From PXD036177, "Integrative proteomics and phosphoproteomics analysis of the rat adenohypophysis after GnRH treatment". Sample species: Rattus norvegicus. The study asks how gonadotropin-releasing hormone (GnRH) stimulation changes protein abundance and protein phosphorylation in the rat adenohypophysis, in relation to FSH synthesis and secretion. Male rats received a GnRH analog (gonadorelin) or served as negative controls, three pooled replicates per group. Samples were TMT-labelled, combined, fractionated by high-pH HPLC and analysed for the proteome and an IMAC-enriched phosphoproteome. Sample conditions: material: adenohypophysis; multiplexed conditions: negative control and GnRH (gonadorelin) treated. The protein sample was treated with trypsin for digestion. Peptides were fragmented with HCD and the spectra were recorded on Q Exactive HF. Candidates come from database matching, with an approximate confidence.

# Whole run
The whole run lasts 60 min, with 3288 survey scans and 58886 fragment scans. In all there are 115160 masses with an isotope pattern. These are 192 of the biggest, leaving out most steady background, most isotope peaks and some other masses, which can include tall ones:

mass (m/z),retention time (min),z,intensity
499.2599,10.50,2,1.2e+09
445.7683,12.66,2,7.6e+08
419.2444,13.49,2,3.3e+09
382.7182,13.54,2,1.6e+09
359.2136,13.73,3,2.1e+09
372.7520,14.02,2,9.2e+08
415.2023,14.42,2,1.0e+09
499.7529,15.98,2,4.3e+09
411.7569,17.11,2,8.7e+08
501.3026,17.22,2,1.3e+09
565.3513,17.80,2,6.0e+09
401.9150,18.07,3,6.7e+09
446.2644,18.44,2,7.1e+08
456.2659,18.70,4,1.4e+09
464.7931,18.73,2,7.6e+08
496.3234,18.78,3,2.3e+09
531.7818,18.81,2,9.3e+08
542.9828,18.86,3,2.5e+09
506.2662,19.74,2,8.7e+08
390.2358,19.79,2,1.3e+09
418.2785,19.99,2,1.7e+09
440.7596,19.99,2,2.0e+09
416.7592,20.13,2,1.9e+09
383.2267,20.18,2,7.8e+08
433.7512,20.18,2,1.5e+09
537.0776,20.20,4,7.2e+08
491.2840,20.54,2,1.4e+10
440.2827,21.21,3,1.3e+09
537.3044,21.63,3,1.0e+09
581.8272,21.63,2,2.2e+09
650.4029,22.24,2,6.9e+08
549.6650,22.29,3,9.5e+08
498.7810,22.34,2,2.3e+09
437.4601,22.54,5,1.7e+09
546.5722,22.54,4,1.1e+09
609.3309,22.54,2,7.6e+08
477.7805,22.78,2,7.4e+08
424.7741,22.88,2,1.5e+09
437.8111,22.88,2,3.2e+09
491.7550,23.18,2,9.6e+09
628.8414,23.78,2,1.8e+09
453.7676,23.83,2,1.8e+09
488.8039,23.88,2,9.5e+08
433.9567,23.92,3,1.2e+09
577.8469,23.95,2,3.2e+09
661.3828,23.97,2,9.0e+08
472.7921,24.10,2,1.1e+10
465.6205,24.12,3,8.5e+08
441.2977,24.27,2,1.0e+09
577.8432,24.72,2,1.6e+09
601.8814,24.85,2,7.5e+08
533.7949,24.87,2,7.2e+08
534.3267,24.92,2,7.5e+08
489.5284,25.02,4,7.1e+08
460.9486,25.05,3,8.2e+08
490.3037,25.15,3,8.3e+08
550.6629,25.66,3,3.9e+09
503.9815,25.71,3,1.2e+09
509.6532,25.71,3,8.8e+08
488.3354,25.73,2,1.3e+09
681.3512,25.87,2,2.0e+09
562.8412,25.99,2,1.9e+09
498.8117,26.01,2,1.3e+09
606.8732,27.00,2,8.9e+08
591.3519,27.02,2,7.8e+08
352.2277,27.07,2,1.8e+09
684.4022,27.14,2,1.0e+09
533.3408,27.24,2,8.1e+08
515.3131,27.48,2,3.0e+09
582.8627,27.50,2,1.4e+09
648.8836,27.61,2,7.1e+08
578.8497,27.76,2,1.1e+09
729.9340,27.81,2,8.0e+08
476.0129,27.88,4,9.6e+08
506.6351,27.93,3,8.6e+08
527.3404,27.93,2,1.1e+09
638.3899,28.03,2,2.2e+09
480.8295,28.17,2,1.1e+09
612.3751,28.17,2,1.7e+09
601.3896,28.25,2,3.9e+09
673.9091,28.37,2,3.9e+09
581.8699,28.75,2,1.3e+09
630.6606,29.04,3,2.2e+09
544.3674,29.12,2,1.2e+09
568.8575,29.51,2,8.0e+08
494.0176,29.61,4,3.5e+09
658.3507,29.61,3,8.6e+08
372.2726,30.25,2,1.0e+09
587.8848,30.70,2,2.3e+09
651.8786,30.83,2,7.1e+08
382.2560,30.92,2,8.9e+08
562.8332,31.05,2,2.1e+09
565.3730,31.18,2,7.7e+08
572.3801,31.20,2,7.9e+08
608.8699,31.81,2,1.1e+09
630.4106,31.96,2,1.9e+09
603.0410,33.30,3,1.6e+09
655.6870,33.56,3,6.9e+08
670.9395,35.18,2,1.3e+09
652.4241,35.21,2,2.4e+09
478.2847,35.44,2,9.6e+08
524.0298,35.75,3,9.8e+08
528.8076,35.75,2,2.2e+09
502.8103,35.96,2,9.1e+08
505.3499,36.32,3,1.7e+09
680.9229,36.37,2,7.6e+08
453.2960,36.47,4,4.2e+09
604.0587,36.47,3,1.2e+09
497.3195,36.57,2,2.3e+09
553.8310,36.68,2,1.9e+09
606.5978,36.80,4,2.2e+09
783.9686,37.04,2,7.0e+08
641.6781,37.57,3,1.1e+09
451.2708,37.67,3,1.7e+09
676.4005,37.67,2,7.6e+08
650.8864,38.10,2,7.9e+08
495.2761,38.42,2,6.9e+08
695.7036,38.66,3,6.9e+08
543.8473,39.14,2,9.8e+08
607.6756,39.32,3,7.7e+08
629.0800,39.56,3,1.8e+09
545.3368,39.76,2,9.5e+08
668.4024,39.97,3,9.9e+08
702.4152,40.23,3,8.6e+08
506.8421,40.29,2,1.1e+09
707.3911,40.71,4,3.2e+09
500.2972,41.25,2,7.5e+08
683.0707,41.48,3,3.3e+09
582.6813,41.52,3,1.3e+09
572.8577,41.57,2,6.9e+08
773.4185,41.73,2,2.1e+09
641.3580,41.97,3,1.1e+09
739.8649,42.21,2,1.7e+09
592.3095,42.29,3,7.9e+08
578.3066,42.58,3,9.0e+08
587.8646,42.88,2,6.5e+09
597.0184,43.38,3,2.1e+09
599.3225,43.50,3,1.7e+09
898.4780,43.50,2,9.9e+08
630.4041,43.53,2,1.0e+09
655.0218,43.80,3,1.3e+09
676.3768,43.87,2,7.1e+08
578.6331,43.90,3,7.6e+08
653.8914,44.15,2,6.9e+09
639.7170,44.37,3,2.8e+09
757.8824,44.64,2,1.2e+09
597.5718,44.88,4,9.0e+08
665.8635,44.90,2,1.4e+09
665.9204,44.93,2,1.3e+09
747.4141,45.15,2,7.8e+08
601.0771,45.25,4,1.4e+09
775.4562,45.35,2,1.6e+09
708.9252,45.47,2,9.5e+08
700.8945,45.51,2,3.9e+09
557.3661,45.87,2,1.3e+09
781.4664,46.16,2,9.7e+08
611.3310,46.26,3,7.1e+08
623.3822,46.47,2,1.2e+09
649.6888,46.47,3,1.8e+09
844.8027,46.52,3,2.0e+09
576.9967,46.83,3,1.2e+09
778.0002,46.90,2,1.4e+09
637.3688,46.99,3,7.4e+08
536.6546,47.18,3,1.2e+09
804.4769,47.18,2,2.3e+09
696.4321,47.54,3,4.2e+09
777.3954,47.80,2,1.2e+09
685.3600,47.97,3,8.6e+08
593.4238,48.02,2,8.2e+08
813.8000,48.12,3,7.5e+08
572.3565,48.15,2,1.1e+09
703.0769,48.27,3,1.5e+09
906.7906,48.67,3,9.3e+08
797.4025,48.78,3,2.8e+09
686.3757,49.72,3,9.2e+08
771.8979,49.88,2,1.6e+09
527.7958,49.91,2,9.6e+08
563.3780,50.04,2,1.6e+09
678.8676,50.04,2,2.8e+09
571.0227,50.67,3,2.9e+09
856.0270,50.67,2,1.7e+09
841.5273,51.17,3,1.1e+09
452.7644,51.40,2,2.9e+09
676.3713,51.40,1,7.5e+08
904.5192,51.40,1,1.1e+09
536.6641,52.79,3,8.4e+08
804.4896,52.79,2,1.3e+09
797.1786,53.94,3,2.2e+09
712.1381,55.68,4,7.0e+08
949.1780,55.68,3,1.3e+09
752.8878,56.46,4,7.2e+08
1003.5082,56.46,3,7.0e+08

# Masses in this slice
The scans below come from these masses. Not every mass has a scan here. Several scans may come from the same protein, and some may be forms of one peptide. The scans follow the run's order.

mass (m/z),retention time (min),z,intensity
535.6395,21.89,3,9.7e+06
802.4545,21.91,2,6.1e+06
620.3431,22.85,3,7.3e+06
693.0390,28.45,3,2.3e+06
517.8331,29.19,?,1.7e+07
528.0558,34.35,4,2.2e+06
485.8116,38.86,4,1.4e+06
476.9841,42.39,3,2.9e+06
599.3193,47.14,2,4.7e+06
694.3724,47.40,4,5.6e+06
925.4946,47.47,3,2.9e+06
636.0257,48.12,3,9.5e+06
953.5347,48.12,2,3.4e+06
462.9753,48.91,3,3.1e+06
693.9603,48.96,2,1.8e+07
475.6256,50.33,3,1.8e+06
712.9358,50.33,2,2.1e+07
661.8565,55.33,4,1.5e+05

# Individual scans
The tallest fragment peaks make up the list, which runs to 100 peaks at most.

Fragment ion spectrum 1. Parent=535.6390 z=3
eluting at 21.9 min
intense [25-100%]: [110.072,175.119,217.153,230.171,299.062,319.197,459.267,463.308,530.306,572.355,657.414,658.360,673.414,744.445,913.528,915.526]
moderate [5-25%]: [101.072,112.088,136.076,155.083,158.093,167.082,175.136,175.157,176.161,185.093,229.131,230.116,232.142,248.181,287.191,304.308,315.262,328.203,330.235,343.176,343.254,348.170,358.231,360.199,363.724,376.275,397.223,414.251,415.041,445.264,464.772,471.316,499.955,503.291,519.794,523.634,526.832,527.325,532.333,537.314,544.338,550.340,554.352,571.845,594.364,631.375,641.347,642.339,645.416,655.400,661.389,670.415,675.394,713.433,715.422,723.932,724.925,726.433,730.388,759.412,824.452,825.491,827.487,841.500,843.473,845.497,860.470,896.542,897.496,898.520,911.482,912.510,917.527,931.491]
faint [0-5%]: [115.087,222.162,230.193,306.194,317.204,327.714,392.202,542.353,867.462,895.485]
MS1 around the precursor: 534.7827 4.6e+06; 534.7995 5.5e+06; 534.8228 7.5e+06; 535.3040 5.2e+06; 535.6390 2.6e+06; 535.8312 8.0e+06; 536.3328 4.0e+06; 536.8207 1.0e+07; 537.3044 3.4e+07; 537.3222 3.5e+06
Best match: (tmt)-IQTTATTQAVQGR picked at isotope +1 - confident, 99%
Fragment matches: imm. Q at 101.072; imm. R-17 at 112.088; y1-17 at 158.093; y1 at 175.119; cleaved tag at 230.171; y2 at 232.142; a1 at 315.262; y3-17 at 343.176; b1 at 343.254; y3 at 360.199; y4 at 459.267; b2 at 471.316; y5 at 530.306; b3-18 at 554.352; b3 at 572.355; y6-17 at 641.347; a4 at 645.416; b4-18 at 655.400; y6 at 658.360; b4 at 673.414; b5-18 at 726.433; b5 at 744.445; y7 at 759.412; b6-18 at 827.487; b6 at 845.497; y8 at 860.470; y9 at 931.491

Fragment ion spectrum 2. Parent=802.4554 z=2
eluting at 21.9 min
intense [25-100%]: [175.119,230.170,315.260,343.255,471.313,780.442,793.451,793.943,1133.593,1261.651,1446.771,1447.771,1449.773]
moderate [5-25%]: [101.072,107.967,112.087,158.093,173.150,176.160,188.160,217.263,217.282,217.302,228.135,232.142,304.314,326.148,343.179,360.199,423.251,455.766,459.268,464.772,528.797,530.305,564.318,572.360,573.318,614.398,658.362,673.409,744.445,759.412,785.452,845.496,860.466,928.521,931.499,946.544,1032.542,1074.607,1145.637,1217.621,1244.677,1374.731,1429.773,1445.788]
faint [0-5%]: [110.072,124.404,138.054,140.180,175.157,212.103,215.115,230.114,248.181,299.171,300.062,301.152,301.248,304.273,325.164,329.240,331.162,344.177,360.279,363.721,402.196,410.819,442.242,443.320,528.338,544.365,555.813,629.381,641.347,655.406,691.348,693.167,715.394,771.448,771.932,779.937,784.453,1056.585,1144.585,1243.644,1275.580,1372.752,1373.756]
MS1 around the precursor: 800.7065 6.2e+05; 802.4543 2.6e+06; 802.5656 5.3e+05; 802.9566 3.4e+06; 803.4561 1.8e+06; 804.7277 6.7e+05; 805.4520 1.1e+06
Best match: (tmt)-IQTTATTQAVQGR - confident, 99%
Fragment matches: imm. Q at 101.072; imm. R-17 at 112.087; y1-17 at 158.093; y1 at 175.119; int. QT-18 at 212.103; y2-17 at 215.115; int. VQ at 228.135; int. QT at 230.114; cleaved tag at 230.170; y2 at 232.142; int. QAV at 299.171; int. TQA at 301.152; a1 at 315.260; int. QTT at 331.162; b1 at 343.255; y3 at 360.199; int. QTTA at 402.196; y4-17 at 442.242; a2 at 443.320; y4 at 459.268; b2 at 471.313; y5 at 530.305; a3 at 544.365; b3 at 572.360; b4-18 at 655.406; y6 at 658.362; b4 at 673.409; b5 at 744.445; y7 at 759.412; parent-18^2+ at 793.451; parent-17^2+ at 793.943; b6 at 845.496; y8 at 860.466; b7-18 at 928.521; y9 at 931.499; b7 at 946.544; y10 at 1032.542; b8-18 at 1056.585; b8 at 1074.607; y11 at 1133.593; b9 at 1145.637; y12-18 at 1243.644; y12 at 1261.651; b11 at 1372.752; b11 isotope at 1373.756; b12 at 1429.773

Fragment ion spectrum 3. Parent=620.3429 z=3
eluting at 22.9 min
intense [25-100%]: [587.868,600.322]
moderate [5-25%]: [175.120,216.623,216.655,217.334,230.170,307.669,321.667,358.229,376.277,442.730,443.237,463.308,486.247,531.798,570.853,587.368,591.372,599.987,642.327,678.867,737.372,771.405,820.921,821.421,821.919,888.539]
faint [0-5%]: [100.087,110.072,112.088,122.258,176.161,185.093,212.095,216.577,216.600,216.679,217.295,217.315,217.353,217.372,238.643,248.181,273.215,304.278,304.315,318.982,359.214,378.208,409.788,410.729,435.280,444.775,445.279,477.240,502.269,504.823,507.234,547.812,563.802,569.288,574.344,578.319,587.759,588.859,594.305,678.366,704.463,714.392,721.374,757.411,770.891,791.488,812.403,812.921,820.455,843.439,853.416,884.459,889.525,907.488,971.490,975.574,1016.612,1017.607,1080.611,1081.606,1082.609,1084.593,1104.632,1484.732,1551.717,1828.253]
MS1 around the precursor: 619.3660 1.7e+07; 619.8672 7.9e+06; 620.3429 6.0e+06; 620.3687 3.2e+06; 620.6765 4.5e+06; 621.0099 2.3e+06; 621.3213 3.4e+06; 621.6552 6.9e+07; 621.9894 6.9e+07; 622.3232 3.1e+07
Best match: (tmt)-QM(ox)HLESPSLQSK(tmt) - confident, 99%
Fragment matches: imm. H at 110.072; cleaved tag at 230.170; b3^2+ at 321.667; b1 at 358.229; y1 at 376.277; b4^2+ at 378.208; b5^2+ at 442.730; y6^2+ at 444.775; y6^2+ isotope at 445.279; y2 at 463.308; b6-18^2+ at 477.240; b6^2+ at 486.247; b8-18^2+ at 569.288; y3-17 at 574.344; y3 at 591.372; b3 at 642.327; y4 at 704.463; y5 at 791.488; b5-64 at 820.455; b5 at 884.459; y6 at 888.539; b6-64 at 907.488; b6 at 971.490; y7 at 975.574; y8 at 1104.632

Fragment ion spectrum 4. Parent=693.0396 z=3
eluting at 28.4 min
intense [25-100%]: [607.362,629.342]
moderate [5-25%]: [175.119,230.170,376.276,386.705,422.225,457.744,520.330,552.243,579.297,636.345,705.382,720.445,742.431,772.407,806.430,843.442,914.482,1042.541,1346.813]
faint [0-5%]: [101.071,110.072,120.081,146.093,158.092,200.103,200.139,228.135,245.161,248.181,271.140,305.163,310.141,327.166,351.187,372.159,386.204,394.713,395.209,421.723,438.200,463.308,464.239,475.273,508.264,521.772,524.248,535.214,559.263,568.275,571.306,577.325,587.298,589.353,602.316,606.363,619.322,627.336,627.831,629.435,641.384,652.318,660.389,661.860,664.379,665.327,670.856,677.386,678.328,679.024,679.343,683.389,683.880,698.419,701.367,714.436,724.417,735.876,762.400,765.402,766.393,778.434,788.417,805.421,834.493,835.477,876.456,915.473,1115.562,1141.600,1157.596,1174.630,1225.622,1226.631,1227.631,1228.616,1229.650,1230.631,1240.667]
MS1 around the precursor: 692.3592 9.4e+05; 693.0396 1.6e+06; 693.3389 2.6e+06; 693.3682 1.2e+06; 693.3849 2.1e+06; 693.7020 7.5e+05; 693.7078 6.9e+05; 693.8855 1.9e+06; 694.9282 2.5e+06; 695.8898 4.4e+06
Best match: (tmt)-SM(ox)LQTPPDQNLSGSK(tmt) - confident, 99%
Fragment matches: imm. Q at 101.071; cleaved tag at 230.170; int. PPD at 310.141; int. QTP at 327.166; y1 at 376.276; int. PPDQ at 438.200; y2 at 463.308; b2 at 464.239; y3 at 520.330; int. PPDQN at 552.243; int. PDQNL at 568.275; b3 at 577.325; y4-18 at 589.353; y4 at 607.362; y10-18^2+ at 627.336; y10-17^2+ at 627.831; y10^2+ at 636.345; b4-64 at 641.384; int. PPDQNL at 665.327; a4 at 677.386; b4 at 705.382; y5 at 720.445; b5-64 at 742.431; a5 at 778.434; b5-18 at 788.417; b5 at 806.430; y6 at 834.493; b8 at 1115.562; y9-17 at 1157.596; y9 at 1174.630; b9-18 at 1225.622

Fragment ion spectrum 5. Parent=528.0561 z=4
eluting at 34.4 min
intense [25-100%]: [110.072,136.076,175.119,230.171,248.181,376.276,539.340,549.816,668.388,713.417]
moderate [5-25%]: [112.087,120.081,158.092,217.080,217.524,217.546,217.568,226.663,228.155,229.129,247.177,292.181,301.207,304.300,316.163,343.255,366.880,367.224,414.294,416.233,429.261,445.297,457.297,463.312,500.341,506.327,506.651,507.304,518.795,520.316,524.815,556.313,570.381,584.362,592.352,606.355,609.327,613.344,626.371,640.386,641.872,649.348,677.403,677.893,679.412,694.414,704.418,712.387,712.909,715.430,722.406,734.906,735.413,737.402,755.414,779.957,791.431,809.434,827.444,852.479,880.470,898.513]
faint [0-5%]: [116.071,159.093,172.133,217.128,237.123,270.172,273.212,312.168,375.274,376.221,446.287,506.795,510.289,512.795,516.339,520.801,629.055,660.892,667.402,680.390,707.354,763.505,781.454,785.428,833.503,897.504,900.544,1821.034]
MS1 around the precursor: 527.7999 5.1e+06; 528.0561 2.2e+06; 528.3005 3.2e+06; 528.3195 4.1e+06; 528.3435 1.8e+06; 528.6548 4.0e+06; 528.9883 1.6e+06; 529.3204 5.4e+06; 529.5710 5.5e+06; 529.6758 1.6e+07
Best match: (tmt)-LLSPEERISVTDYK(tmt) picked at isotope +1 - confident, 98%
Fragment matches: imm. R-17 at 112.087; imm. Y at 136.076; cleaved tag at 230.171; y2^2+ at 270.172; b1 at 343.255; y1 at 376.276; b7-18^2+ at 518.795; y2 at 539.340; b8^2+ at 584.362; b10-18^2+ at 668.388; b10^2+ at 677.403; y10^2+ at 734.906; y10^2+ isotope at 735.413; y4-18 at 737.402; y4 at 755.414; b12^2+ at 785.428; b6 at 898.513

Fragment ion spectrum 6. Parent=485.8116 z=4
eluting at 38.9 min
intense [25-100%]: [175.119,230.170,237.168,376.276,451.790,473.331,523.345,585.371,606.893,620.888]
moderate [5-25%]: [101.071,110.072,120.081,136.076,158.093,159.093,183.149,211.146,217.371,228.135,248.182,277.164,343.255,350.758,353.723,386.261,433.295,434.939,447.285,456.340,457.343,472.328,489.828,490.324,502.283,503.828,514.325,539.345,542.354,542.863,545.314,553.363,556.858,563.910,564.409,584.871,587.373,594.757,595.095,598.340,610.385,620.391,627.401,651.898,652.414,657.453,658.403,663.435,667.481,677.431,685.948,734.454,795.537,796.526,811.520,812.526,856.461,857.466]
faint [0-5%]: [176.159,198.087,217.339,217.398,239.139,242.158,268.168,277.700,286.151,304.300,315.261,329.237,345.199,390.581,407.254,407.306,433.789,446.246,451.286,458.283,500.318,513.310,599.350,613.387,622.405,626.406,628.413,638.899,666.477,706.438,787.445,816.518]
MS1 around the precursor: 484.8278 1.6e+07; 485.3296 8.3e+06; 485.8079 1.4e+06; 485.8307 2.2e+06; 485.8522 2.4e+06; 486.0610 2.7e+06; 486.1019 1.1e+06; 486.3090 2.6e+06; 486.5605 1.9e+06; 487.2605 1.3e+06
Best match: (tmt)-DLSK(tmt)PIGALNPK(tmt) - confident, 99%
Fragment matches: cleaved tag at 230.170; y2^2+ at 237.168; int. PIG at 268.168; b1 at 345.199; y1 at 376.276; b4^2+ at 451.790; b2 at 458.283; y2 at 473.331; b5^2+ at 500.318; int. SK(tmt)P at 542.354; b3 at 545.314; b6^2+ at 556.858; b7^2+ at 585.371; y3 at 587.373; b8^2+ at 620.888; b9^2+ at 677.431; b10^2+ at 734.454

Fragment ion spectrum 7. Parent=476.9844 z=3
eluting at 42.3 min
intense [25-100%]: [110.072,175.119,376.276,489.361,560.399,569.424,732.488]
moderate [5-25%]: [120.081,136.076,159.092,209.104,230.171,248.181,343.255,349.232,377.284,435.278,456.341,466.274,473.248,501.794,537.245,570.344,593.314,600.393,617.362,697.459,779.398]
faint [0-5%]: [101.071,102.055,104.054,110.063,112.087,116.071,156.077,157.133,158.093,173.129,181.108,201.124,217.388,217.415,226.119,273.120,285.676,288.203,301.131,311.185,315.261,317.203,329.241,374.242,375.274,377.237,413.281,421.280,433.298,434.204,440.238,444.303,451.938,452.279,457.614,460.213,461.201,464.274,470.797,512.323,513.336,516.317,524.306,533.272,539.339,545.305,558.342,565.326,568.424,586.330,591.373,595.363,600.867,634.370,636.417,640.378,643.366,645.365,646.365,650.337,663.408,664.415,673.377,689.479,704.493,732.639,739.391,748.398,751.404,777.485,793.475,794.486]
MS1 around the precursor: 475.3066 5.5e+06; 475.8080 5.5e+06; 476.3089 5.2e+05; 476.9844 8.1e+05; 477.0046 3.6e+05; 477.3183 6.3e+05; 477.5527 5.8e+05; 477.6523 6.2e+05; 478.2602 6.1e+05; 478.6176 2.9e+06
Best match: (tmt)-ILLYHAIK(tmt) - confident, 99%
Fragment matches: imm. H at 110.072; imm. Y at 136.076; int. HA-28 at 181.108; int. HA at 209.104; cleaved tag at 230.171; int. YH at 301.131; a1 at 315.261; b1 at 343.255; y4^2+ at 349.232; y1 at 376.276; b5^2+ at 435.278; b2 at 456.341; b6^2+ at 470.797; y2 at 489.361; y3 at 560.399; b3 at 569.424; y4 at 697.459; a4 at 704.493; b4 at 732.488

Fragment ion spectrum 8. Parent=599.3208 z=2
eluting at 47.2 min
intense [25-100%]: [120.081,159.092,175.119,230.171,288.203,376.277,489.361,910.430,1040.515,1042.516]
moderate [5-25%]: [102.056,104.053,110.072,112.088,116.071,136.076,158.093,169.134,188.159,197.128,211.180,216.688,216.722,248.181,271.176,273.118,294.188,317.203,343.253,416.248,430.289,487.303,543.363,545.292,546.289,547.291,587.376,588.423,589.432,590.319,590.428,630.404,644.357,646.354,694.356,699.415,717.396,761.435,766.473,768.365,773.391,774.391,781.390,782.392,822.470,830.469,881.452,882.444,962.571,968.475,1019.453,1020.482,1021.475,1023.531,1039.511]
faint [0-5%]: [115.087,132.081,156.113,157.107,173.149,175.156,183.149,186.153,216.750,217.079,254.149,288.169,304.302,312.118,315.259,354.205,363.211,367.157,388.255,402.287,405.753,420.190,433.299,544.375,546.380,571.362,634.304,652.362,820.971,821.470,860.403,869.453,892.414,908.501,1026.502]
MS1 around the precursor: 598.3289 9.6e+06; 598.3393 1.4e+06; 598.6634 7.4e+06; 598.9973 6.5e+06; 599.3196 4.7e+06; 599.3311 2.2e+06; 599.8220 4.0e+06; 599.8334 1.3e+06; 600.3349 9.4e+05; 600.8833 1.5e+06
Best match: (tmt)-WMFSEIR - confident, 98%
Fragment matches: imm. E at 102.056; imm. M at 104.053; imm. R-17 at 112.088; imm. F at 120.081; y1-18 at 157.107; y1-17 at 158.093; imm. W at 159.092; y1 at 175.119; cleaved tag at 230.171; y2-17 at 271.176; y2 at 288.203; a1 at 388.255; b1 at 416.248; b2 at 547.291; parent-18^2+ at 590.319; b3 at 694.356; b4 at 781.390; y6 at 782.392; a5 at 882.444; b5-18 at 892.414; b5 at 910.430; b6 at 1023.531

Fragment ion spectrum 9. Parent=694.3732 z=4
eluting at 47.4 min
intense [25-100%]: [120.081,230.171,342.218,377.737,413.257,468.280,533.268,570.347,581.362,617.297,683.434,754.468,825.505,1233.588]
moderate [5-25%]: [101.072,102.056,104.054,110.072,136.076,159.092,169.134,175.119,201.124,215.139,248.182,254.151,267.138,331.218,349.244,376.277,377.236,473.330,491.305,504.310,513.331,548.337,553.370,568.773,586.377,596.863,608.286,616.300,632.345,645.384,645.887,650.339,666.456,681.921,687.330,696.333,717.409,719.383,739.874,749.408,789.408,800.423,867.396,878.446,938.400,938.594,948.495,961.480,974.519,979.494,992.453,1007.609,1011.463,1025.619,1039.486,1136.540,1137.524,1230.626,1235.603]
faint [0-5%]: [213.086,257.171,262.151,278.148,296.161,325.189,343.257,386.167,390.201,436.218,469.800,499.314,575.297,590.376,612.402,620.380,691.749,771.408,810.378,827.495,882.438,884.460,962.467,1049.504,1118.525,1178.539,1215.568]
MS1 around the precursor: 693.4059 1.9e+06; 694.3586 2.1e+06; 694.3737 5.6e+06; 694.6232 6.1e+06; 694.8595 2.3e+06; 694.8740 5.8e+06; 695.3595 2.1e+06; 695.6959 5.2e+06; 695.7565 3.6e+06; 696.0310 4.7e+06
Best match: (tmt)-TPAALAALSLTGSGTPPTAGNYPSSSR - confident, 99%
Fragment matches: imm. Y at 136.076; y1 at 175.119; cleaved tag at 230.171; y2 at 262.151; y5^2+ at 267.138; int. TPP-18 at 278.148; int. TPP at 296.161; b1 at 331.218; y4 at 436.218; b3 at 499.314; y5 at 533.268; y11^2+ at 568.773; b4 at 570.347; y12-18^2+ at 608.286; y12^2+ at 617.297; b5 at 683.434; y14-18^2+ at 687.330; y6 at 696.333; b6 at 754.468; y7 at 810.378; b7 at 825.505; y8 at 867.396; b8 at 938.594; b9-18 at 1007.609; b9 at 1025.619; y10 at 1039.486; y11-18 at 1118.525; y11 at 1136.540; y12-18 at 1215.568; y12 at 1233.588

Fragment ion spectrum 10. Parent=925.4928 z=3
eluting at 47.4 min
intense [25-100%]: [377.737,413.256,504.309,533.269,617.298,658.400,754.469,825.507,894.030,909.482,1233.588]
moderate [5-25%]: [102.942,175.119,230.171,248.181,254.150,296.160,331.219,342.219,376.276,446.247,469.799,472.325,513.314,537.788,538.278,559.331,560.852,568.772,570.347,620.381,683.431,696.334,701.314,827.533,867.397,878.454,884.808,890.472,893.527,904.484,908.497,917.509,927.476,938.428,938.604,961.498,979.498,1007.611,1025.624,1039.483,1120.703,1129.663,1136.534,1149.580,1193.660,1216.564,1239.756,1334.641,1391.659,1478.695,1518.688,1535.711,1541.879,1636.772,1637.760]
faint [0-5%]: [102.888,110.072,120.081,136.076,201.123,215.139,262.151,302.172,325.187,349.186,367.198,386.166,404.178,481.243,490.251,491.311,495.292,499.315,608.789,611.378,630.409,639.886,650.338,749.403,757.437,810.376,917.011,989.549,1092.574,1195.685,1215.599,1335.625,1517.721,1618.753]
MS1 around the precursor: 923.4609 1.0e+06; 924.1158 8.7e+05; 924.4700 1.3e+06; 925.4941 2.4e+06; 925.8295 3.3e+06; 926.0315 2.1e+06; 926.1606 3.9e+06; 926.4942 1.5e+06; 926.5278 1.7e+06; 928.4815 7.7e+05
The same neutral mass as scan 9, at another charge and at about the same time. Recurring here: scan 9's y6, y7, y8, y10, y11, y11^2+, y12 and y12^2+.
Best match: (tmt)-TPAALAALSLTGSGTPPTAGNYPSSSR - confident, 99%
Fragment matches: imm. Y at 136.076; y1 at 175.119; int. LS at 201.123; int. LT at 215.139; cleaved tag at 230.171; y2 at 262.151; int. TPP at 296.160; int. SLT at 302.172; b1 at 331.219; y3 at 349.186; int. PPTA at 367.198; int. PAALAA at 495.292; y5 at 533.269; y11^2+ at 568.772; b4 at 570.347; y12-17^2+ at 608.789; y12^2+ at 617.298; b5 at 683.431; y6 at 696.334; b6 at 754.469; y7 at 810.376; b7 at 825.507; y8 at 867.397; y9 at 938.428; b9-18 at 1007.611; b9 at 1025.624; y10 at 1039.483; b10-18 at 1120.703; y11 at 1136.534; y12-17 at 1216.564; y12 at 1233.588; b11 at 1239.756; y13 at 1334.641; y14 at 1391.659; y15 at 1478.695; y16-17 at 1518.688; y16 at 1535.711; b15 at 1541.879; y17-18 at 1618.753; y17 at 1636.772

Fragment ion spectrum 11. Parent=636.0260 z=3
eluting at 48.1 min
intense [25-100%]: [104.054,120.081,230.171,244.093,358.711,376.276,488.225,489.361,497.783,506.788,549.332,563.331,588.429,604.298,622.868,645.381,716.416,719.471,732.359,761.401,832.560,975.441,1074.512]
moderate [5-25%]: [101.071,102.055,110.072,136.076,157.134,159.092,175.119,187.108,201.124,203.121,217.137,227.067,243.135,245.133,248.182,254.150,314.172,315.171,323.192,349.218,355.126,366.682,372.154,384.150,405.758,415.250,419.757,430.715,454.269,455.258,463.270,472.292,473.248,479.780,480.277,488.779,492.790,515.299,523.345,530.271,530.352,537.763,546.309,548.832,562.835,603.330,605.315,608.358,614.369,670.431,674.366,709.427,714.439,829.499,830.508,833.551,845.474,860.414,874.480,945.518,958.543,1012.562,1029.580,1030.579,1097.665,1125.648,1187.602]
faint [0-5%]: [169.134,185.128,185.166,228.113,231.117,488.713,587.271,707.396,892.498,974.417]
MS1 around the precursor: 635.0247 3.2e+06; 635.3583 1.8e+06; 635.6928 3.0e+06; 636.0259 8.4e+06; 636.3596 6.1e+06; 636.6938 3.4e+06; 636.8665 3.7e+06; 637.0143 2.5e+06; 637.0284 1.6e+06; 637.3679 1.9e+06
Best match: (tmt)-DQMQQDVIMVLK(tmt) - confident, 99%
Fragment matches: imm. Q at 101.071; imm. M at 104.054; cleaved tag at 230.171; int. QQD at 372.154; y1 at 376.276; y2 at 489.361; b3-17 at 587.271; y3 at 588.429; b3 at 604.298; y4 at 719.471; b4 at 732.359; y5 at 832.560; b5 at 860.414; b6 at 975.441; b7 at 1074.512; b8 at 1187.602

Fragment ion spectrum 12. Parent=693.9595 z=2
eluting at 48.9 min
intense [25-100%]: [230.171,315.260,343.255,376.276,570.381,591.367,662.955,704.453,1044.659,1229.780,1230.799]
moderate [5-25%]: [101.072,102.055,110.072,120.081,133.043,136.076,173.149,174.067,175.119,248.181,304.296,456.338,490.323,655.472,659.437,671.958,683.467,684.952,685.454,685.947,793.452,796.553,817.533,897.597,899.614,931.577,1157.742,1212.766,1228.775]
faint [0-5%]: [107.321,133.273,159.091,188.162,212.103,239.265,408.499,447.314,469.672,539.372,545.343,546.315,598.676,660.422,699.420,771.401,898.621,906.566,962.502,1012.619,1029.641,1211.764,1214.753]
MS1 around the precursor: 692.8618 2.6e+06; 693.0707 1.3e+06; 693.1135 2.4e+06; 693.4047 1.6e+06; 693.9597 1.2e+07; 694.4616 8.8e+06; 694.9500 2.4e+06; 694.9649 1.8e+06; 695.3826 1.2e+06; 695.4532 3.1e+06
Best match: (tmt)-ILNILTNK(tmt) - confident, 99%
Fragment matches: cleaved tag at 230.171; a1 at 315.260; b1 at 343.255; y1 at 376.276; b2 at 456.338; y2 at 490.323; b3 at 570.381; y3 at 591.367; a4 at 655.472; b4 at 683.467; parent-18^2+ at 684.952; y4 at 704.453; b5 at 796.553; y5 at 817.533; b6 at 897.597; y6 at 931.577; y7 at 1044.659

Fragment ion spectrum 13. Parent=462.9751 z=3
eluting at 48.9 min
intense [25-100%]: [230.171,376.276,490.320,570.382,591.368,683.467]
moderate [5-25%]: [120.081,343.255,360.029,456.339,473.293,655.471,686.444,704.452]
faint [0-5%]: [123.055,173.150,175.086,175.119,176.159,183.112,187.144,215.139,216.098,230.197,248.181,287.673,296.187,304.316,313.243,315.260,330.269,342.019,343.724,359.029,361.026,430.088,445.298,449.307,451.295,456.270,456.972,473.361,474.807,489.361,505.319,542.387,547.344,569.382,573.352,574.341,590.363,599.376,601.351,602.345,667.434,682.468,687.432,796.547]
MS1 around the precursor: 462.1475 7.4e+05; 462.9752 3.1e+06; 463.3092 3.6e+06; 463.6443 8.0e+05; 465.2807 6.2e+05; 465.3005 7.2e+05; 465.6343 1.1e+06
Same neutral mass as scan 12, at another charge and at about the same time. The peaks in common include scan 12's b2, b3, b4, b5, y1, y2, y3 and y4.
Best match: (tmt)-ILNILTNK(tmt) - confident, 99%
Fragment matches: int. LT-28 at 187.144; int. LT at 215.139; int. TN at 216.098; cleaved tag at 230.171; y3-17^2+ at 287.673; y3^2+ at 296.187; a1 at 315.260; b1 at 343.255; y4-18^2+ at 343.724; y1 at 376.276; b2 at 456.339; parent-18^3+ at 456.972; y2-17 at 473.293; y2 at 490.320; a3 at 542.387; b3 at 570.382; y3-18 at 573.352; y3-17 at 574.341; y3 at 591.368; a4 at 655.471; b4 at 683.467; y4-18 at 686.444; y4-17 at 687.432; y4 at 704.452; b5 at 796.547

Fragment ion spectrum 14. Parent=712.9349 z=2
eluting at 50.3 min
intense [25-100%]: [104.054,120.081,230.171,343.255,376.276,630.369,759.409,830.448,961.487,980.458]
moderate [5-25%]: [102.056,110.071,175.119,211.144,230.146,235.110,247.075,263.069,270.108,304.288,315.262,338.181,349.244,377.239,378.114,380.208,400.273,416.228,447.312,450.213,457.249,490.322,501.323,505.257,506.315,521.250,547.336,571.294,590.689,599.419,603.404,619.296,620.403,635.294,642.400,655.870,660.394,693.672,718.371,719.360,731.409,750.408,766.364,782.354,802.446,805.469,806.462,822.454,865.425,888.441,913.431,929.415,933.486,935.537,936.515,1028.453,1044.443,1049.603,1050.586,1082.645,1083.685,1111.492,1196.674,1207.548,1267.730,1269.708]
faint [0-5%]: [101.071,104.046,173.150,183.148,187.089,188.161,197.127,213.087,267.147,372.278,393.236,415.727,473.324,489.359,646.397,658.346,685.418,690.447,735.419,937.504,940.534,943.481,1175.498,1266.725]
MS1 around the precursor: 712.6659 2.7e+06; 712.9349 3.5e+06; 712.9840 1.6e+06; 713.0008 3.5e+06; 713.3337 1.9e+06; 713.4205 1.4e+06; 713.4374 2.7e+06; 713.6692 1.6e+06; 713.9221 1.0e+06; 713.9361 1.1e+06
Best match: (tmt)-LFLSDMIK(tmt) - confident, 99%
Fragment matches: imm. M at 104.054; imm. F at 120.081; cleaved tag at 230.171; a1 at 315.262; b1 at 343.255; y1 at 376.276; y2 at 489.359; b2 at 490.322; b3 at 603.404; y3 at 620.403; b4 at 690.447; y4 at 735.419; b5 at 805.469; y5 at 822.454; y6 at 935.537; b6 at 936.515; b7 at 1049.603

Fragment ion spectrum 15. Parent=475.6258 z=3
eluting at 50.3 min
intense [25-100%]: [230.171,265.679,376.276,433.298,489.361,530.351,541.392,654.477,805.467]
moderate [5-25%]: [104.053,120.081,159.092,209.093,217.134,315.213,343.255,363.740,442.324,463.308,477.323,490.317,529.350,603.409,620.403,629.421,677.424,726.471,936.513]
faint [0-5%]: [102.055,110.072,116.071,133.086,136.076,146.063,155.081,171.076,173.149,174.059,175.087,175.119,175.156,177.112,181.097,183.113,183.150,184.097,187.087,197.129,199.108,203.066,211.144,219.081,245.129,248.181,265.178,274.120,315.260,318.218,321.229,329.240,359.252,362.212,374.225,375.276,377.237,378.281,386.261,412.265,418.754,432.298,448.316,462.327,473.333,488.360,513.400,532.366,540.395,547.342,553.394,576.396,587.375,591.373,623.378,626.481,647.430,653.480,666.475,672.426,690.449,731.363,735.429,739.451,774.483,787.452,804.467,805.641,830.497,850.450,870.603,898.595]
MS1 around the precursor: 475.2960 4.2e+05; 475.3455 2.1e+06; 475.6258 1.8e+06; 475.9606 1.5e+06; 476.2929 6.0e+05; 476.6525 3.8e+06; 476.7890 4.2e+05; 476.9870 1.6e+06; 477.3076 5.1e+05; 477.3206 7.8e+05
The same neutral mass as scan 14, at another charge and at about the same time. The peaks in common include that scan's b1, b3, b5, b6, y1, y2, y3 and y4.
Best match: (tmt)-LFLSDMIK(tmt) - confident, 99%
Fragment matches: imm. M at 104.053; imm. F at 120.081; cleaved tag at 230.171; a1 at 315.260; b1 at 343.255; y1-17 at 359.252; y1 at 376.276; a2 at 462.327; y2 at 489.361; b3 at 603.409; y3 at 620.403; b4-18 at 672.426; y4 at 735.429; b5-18 at 787.452; b5 at 805.467; b6 at 936.513

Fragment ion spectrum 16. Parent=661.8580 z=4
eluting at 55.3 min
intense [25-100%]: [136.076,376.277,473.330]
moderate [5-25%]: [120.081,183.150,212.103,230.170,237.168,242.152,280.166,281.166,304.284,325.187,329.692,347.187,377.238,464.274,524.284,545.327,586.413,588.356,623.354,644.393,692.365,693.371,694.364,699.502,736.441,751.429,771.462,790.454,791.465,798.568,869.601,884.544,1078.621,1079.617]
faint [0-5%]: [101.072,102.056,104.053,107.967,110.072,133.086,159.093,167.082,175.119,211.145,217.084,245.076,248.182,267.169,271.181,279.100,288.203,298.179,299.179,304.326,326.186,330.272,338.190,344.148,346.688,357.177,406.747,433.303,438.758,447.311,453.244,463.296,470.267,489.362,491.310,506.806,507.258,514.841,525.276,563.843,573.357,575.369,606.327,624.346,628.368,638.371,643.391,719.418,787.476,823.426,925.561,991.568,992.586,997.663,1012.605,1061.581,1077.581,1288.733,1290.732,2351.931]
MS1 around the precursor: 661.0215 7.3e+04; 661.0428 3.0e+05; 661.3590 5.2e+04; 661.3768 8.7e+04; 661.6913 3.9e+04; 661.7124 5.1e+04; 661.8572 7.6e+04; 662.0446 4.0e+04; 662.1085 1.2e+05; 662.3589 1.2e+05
Best match: (tmt)-FSPPILQLDEVDFYYDPK(tmt) - confident, 99%
Fragment matches: imm. Q at 101.072; imm. E at 102.056; imm. F at 120.081; imm. Y at 136.076; cleaved tag at 230.170; y2^2+ at 237.168; int. DEV at 344.148; int. QLD at 357.177; y1 at 376.277; b1 at 377.238; b2 at 464.274; y2 at 473.330; y3 at 588.356; b5 at 771.462; b6 at 884.544; b7 at 1012.605

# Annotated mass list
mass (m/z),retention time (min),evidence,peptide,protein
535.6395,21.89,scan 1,(tmt)-IQTTATTQAVQGR picked at isotope +1,Nbea
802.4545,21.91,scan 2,(tmt)-IQTTATTQAVQGR,Nbea
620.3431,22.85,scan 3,(tmt)-QM(ox)HLESPSLQSK(tmt),Srrm2
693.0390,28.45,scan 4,(tmt)-SM(ox)LQTPPDQNLSGSK(tmt),Srrm2
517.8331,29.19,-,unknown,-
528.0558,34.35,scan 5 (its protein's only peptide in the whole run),(tmt)-LLSPEERISVTDYK(tmt) picked at isotope +1,Mocs3 (rests on one peptide)
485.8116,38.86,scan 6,(tmt)-DLSK(tmt)PIGALNPK(tmt),Nbea
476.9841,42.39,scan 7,(tmt)-ILLYHAIK(tmt),Nbea
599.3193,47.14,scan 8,(tmt)-WMFSEIR,Nbea
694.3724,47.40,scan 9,(tmt)-TPAALAALSLTGSGTPPTAGNYPSSSR,Srrm2
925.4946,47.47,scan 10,(tmt)-TPAALAALSLTGSGTPPTAGNYPSSSR,Srrm2
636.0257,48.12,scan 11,(tmt)-DQMQQDVIMVLK(tmt),Nbea
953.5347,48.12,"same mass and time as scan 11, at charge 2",(tmt)-DQMQQDVIMVLK(tmt),Nbea
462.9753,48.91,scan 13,(tmt)-ILNILTNK(tmt),Nbea
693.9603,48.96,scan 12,(tmt)-ILNILTNK(tmt),Nbea
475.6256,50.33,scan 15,(tmt)-LFLSDMIK(tmt),Nbea
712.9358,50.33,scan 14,(tmt)-LFLSDMIK(tmt),Nbea
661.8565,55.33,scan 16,(tmt)-FSPPILQLDEVDFYYDPK(tmt),Abcf3

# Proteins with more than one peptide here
- Scans 1, 2, 6, 7, 8, 11, 12, 13, 14 and 15: 7 peptides of Neurobeachin (Nbea, A0A8I6AP41). These scans cover residues 859-866, 914-921, 1272-1284, 2032-2039, 2196-2202, 2331-2342 and 2591-2602 of its 2956 residues.
- Scans 3, 4, 9 and 10: 3 peptides of Serine/arginine repetitive matrix 2 (Srrm2, A0A8I6A2Y2). These scans cover residues 971-985, 1045-1056 and 2258-2284 of its 2707 residues.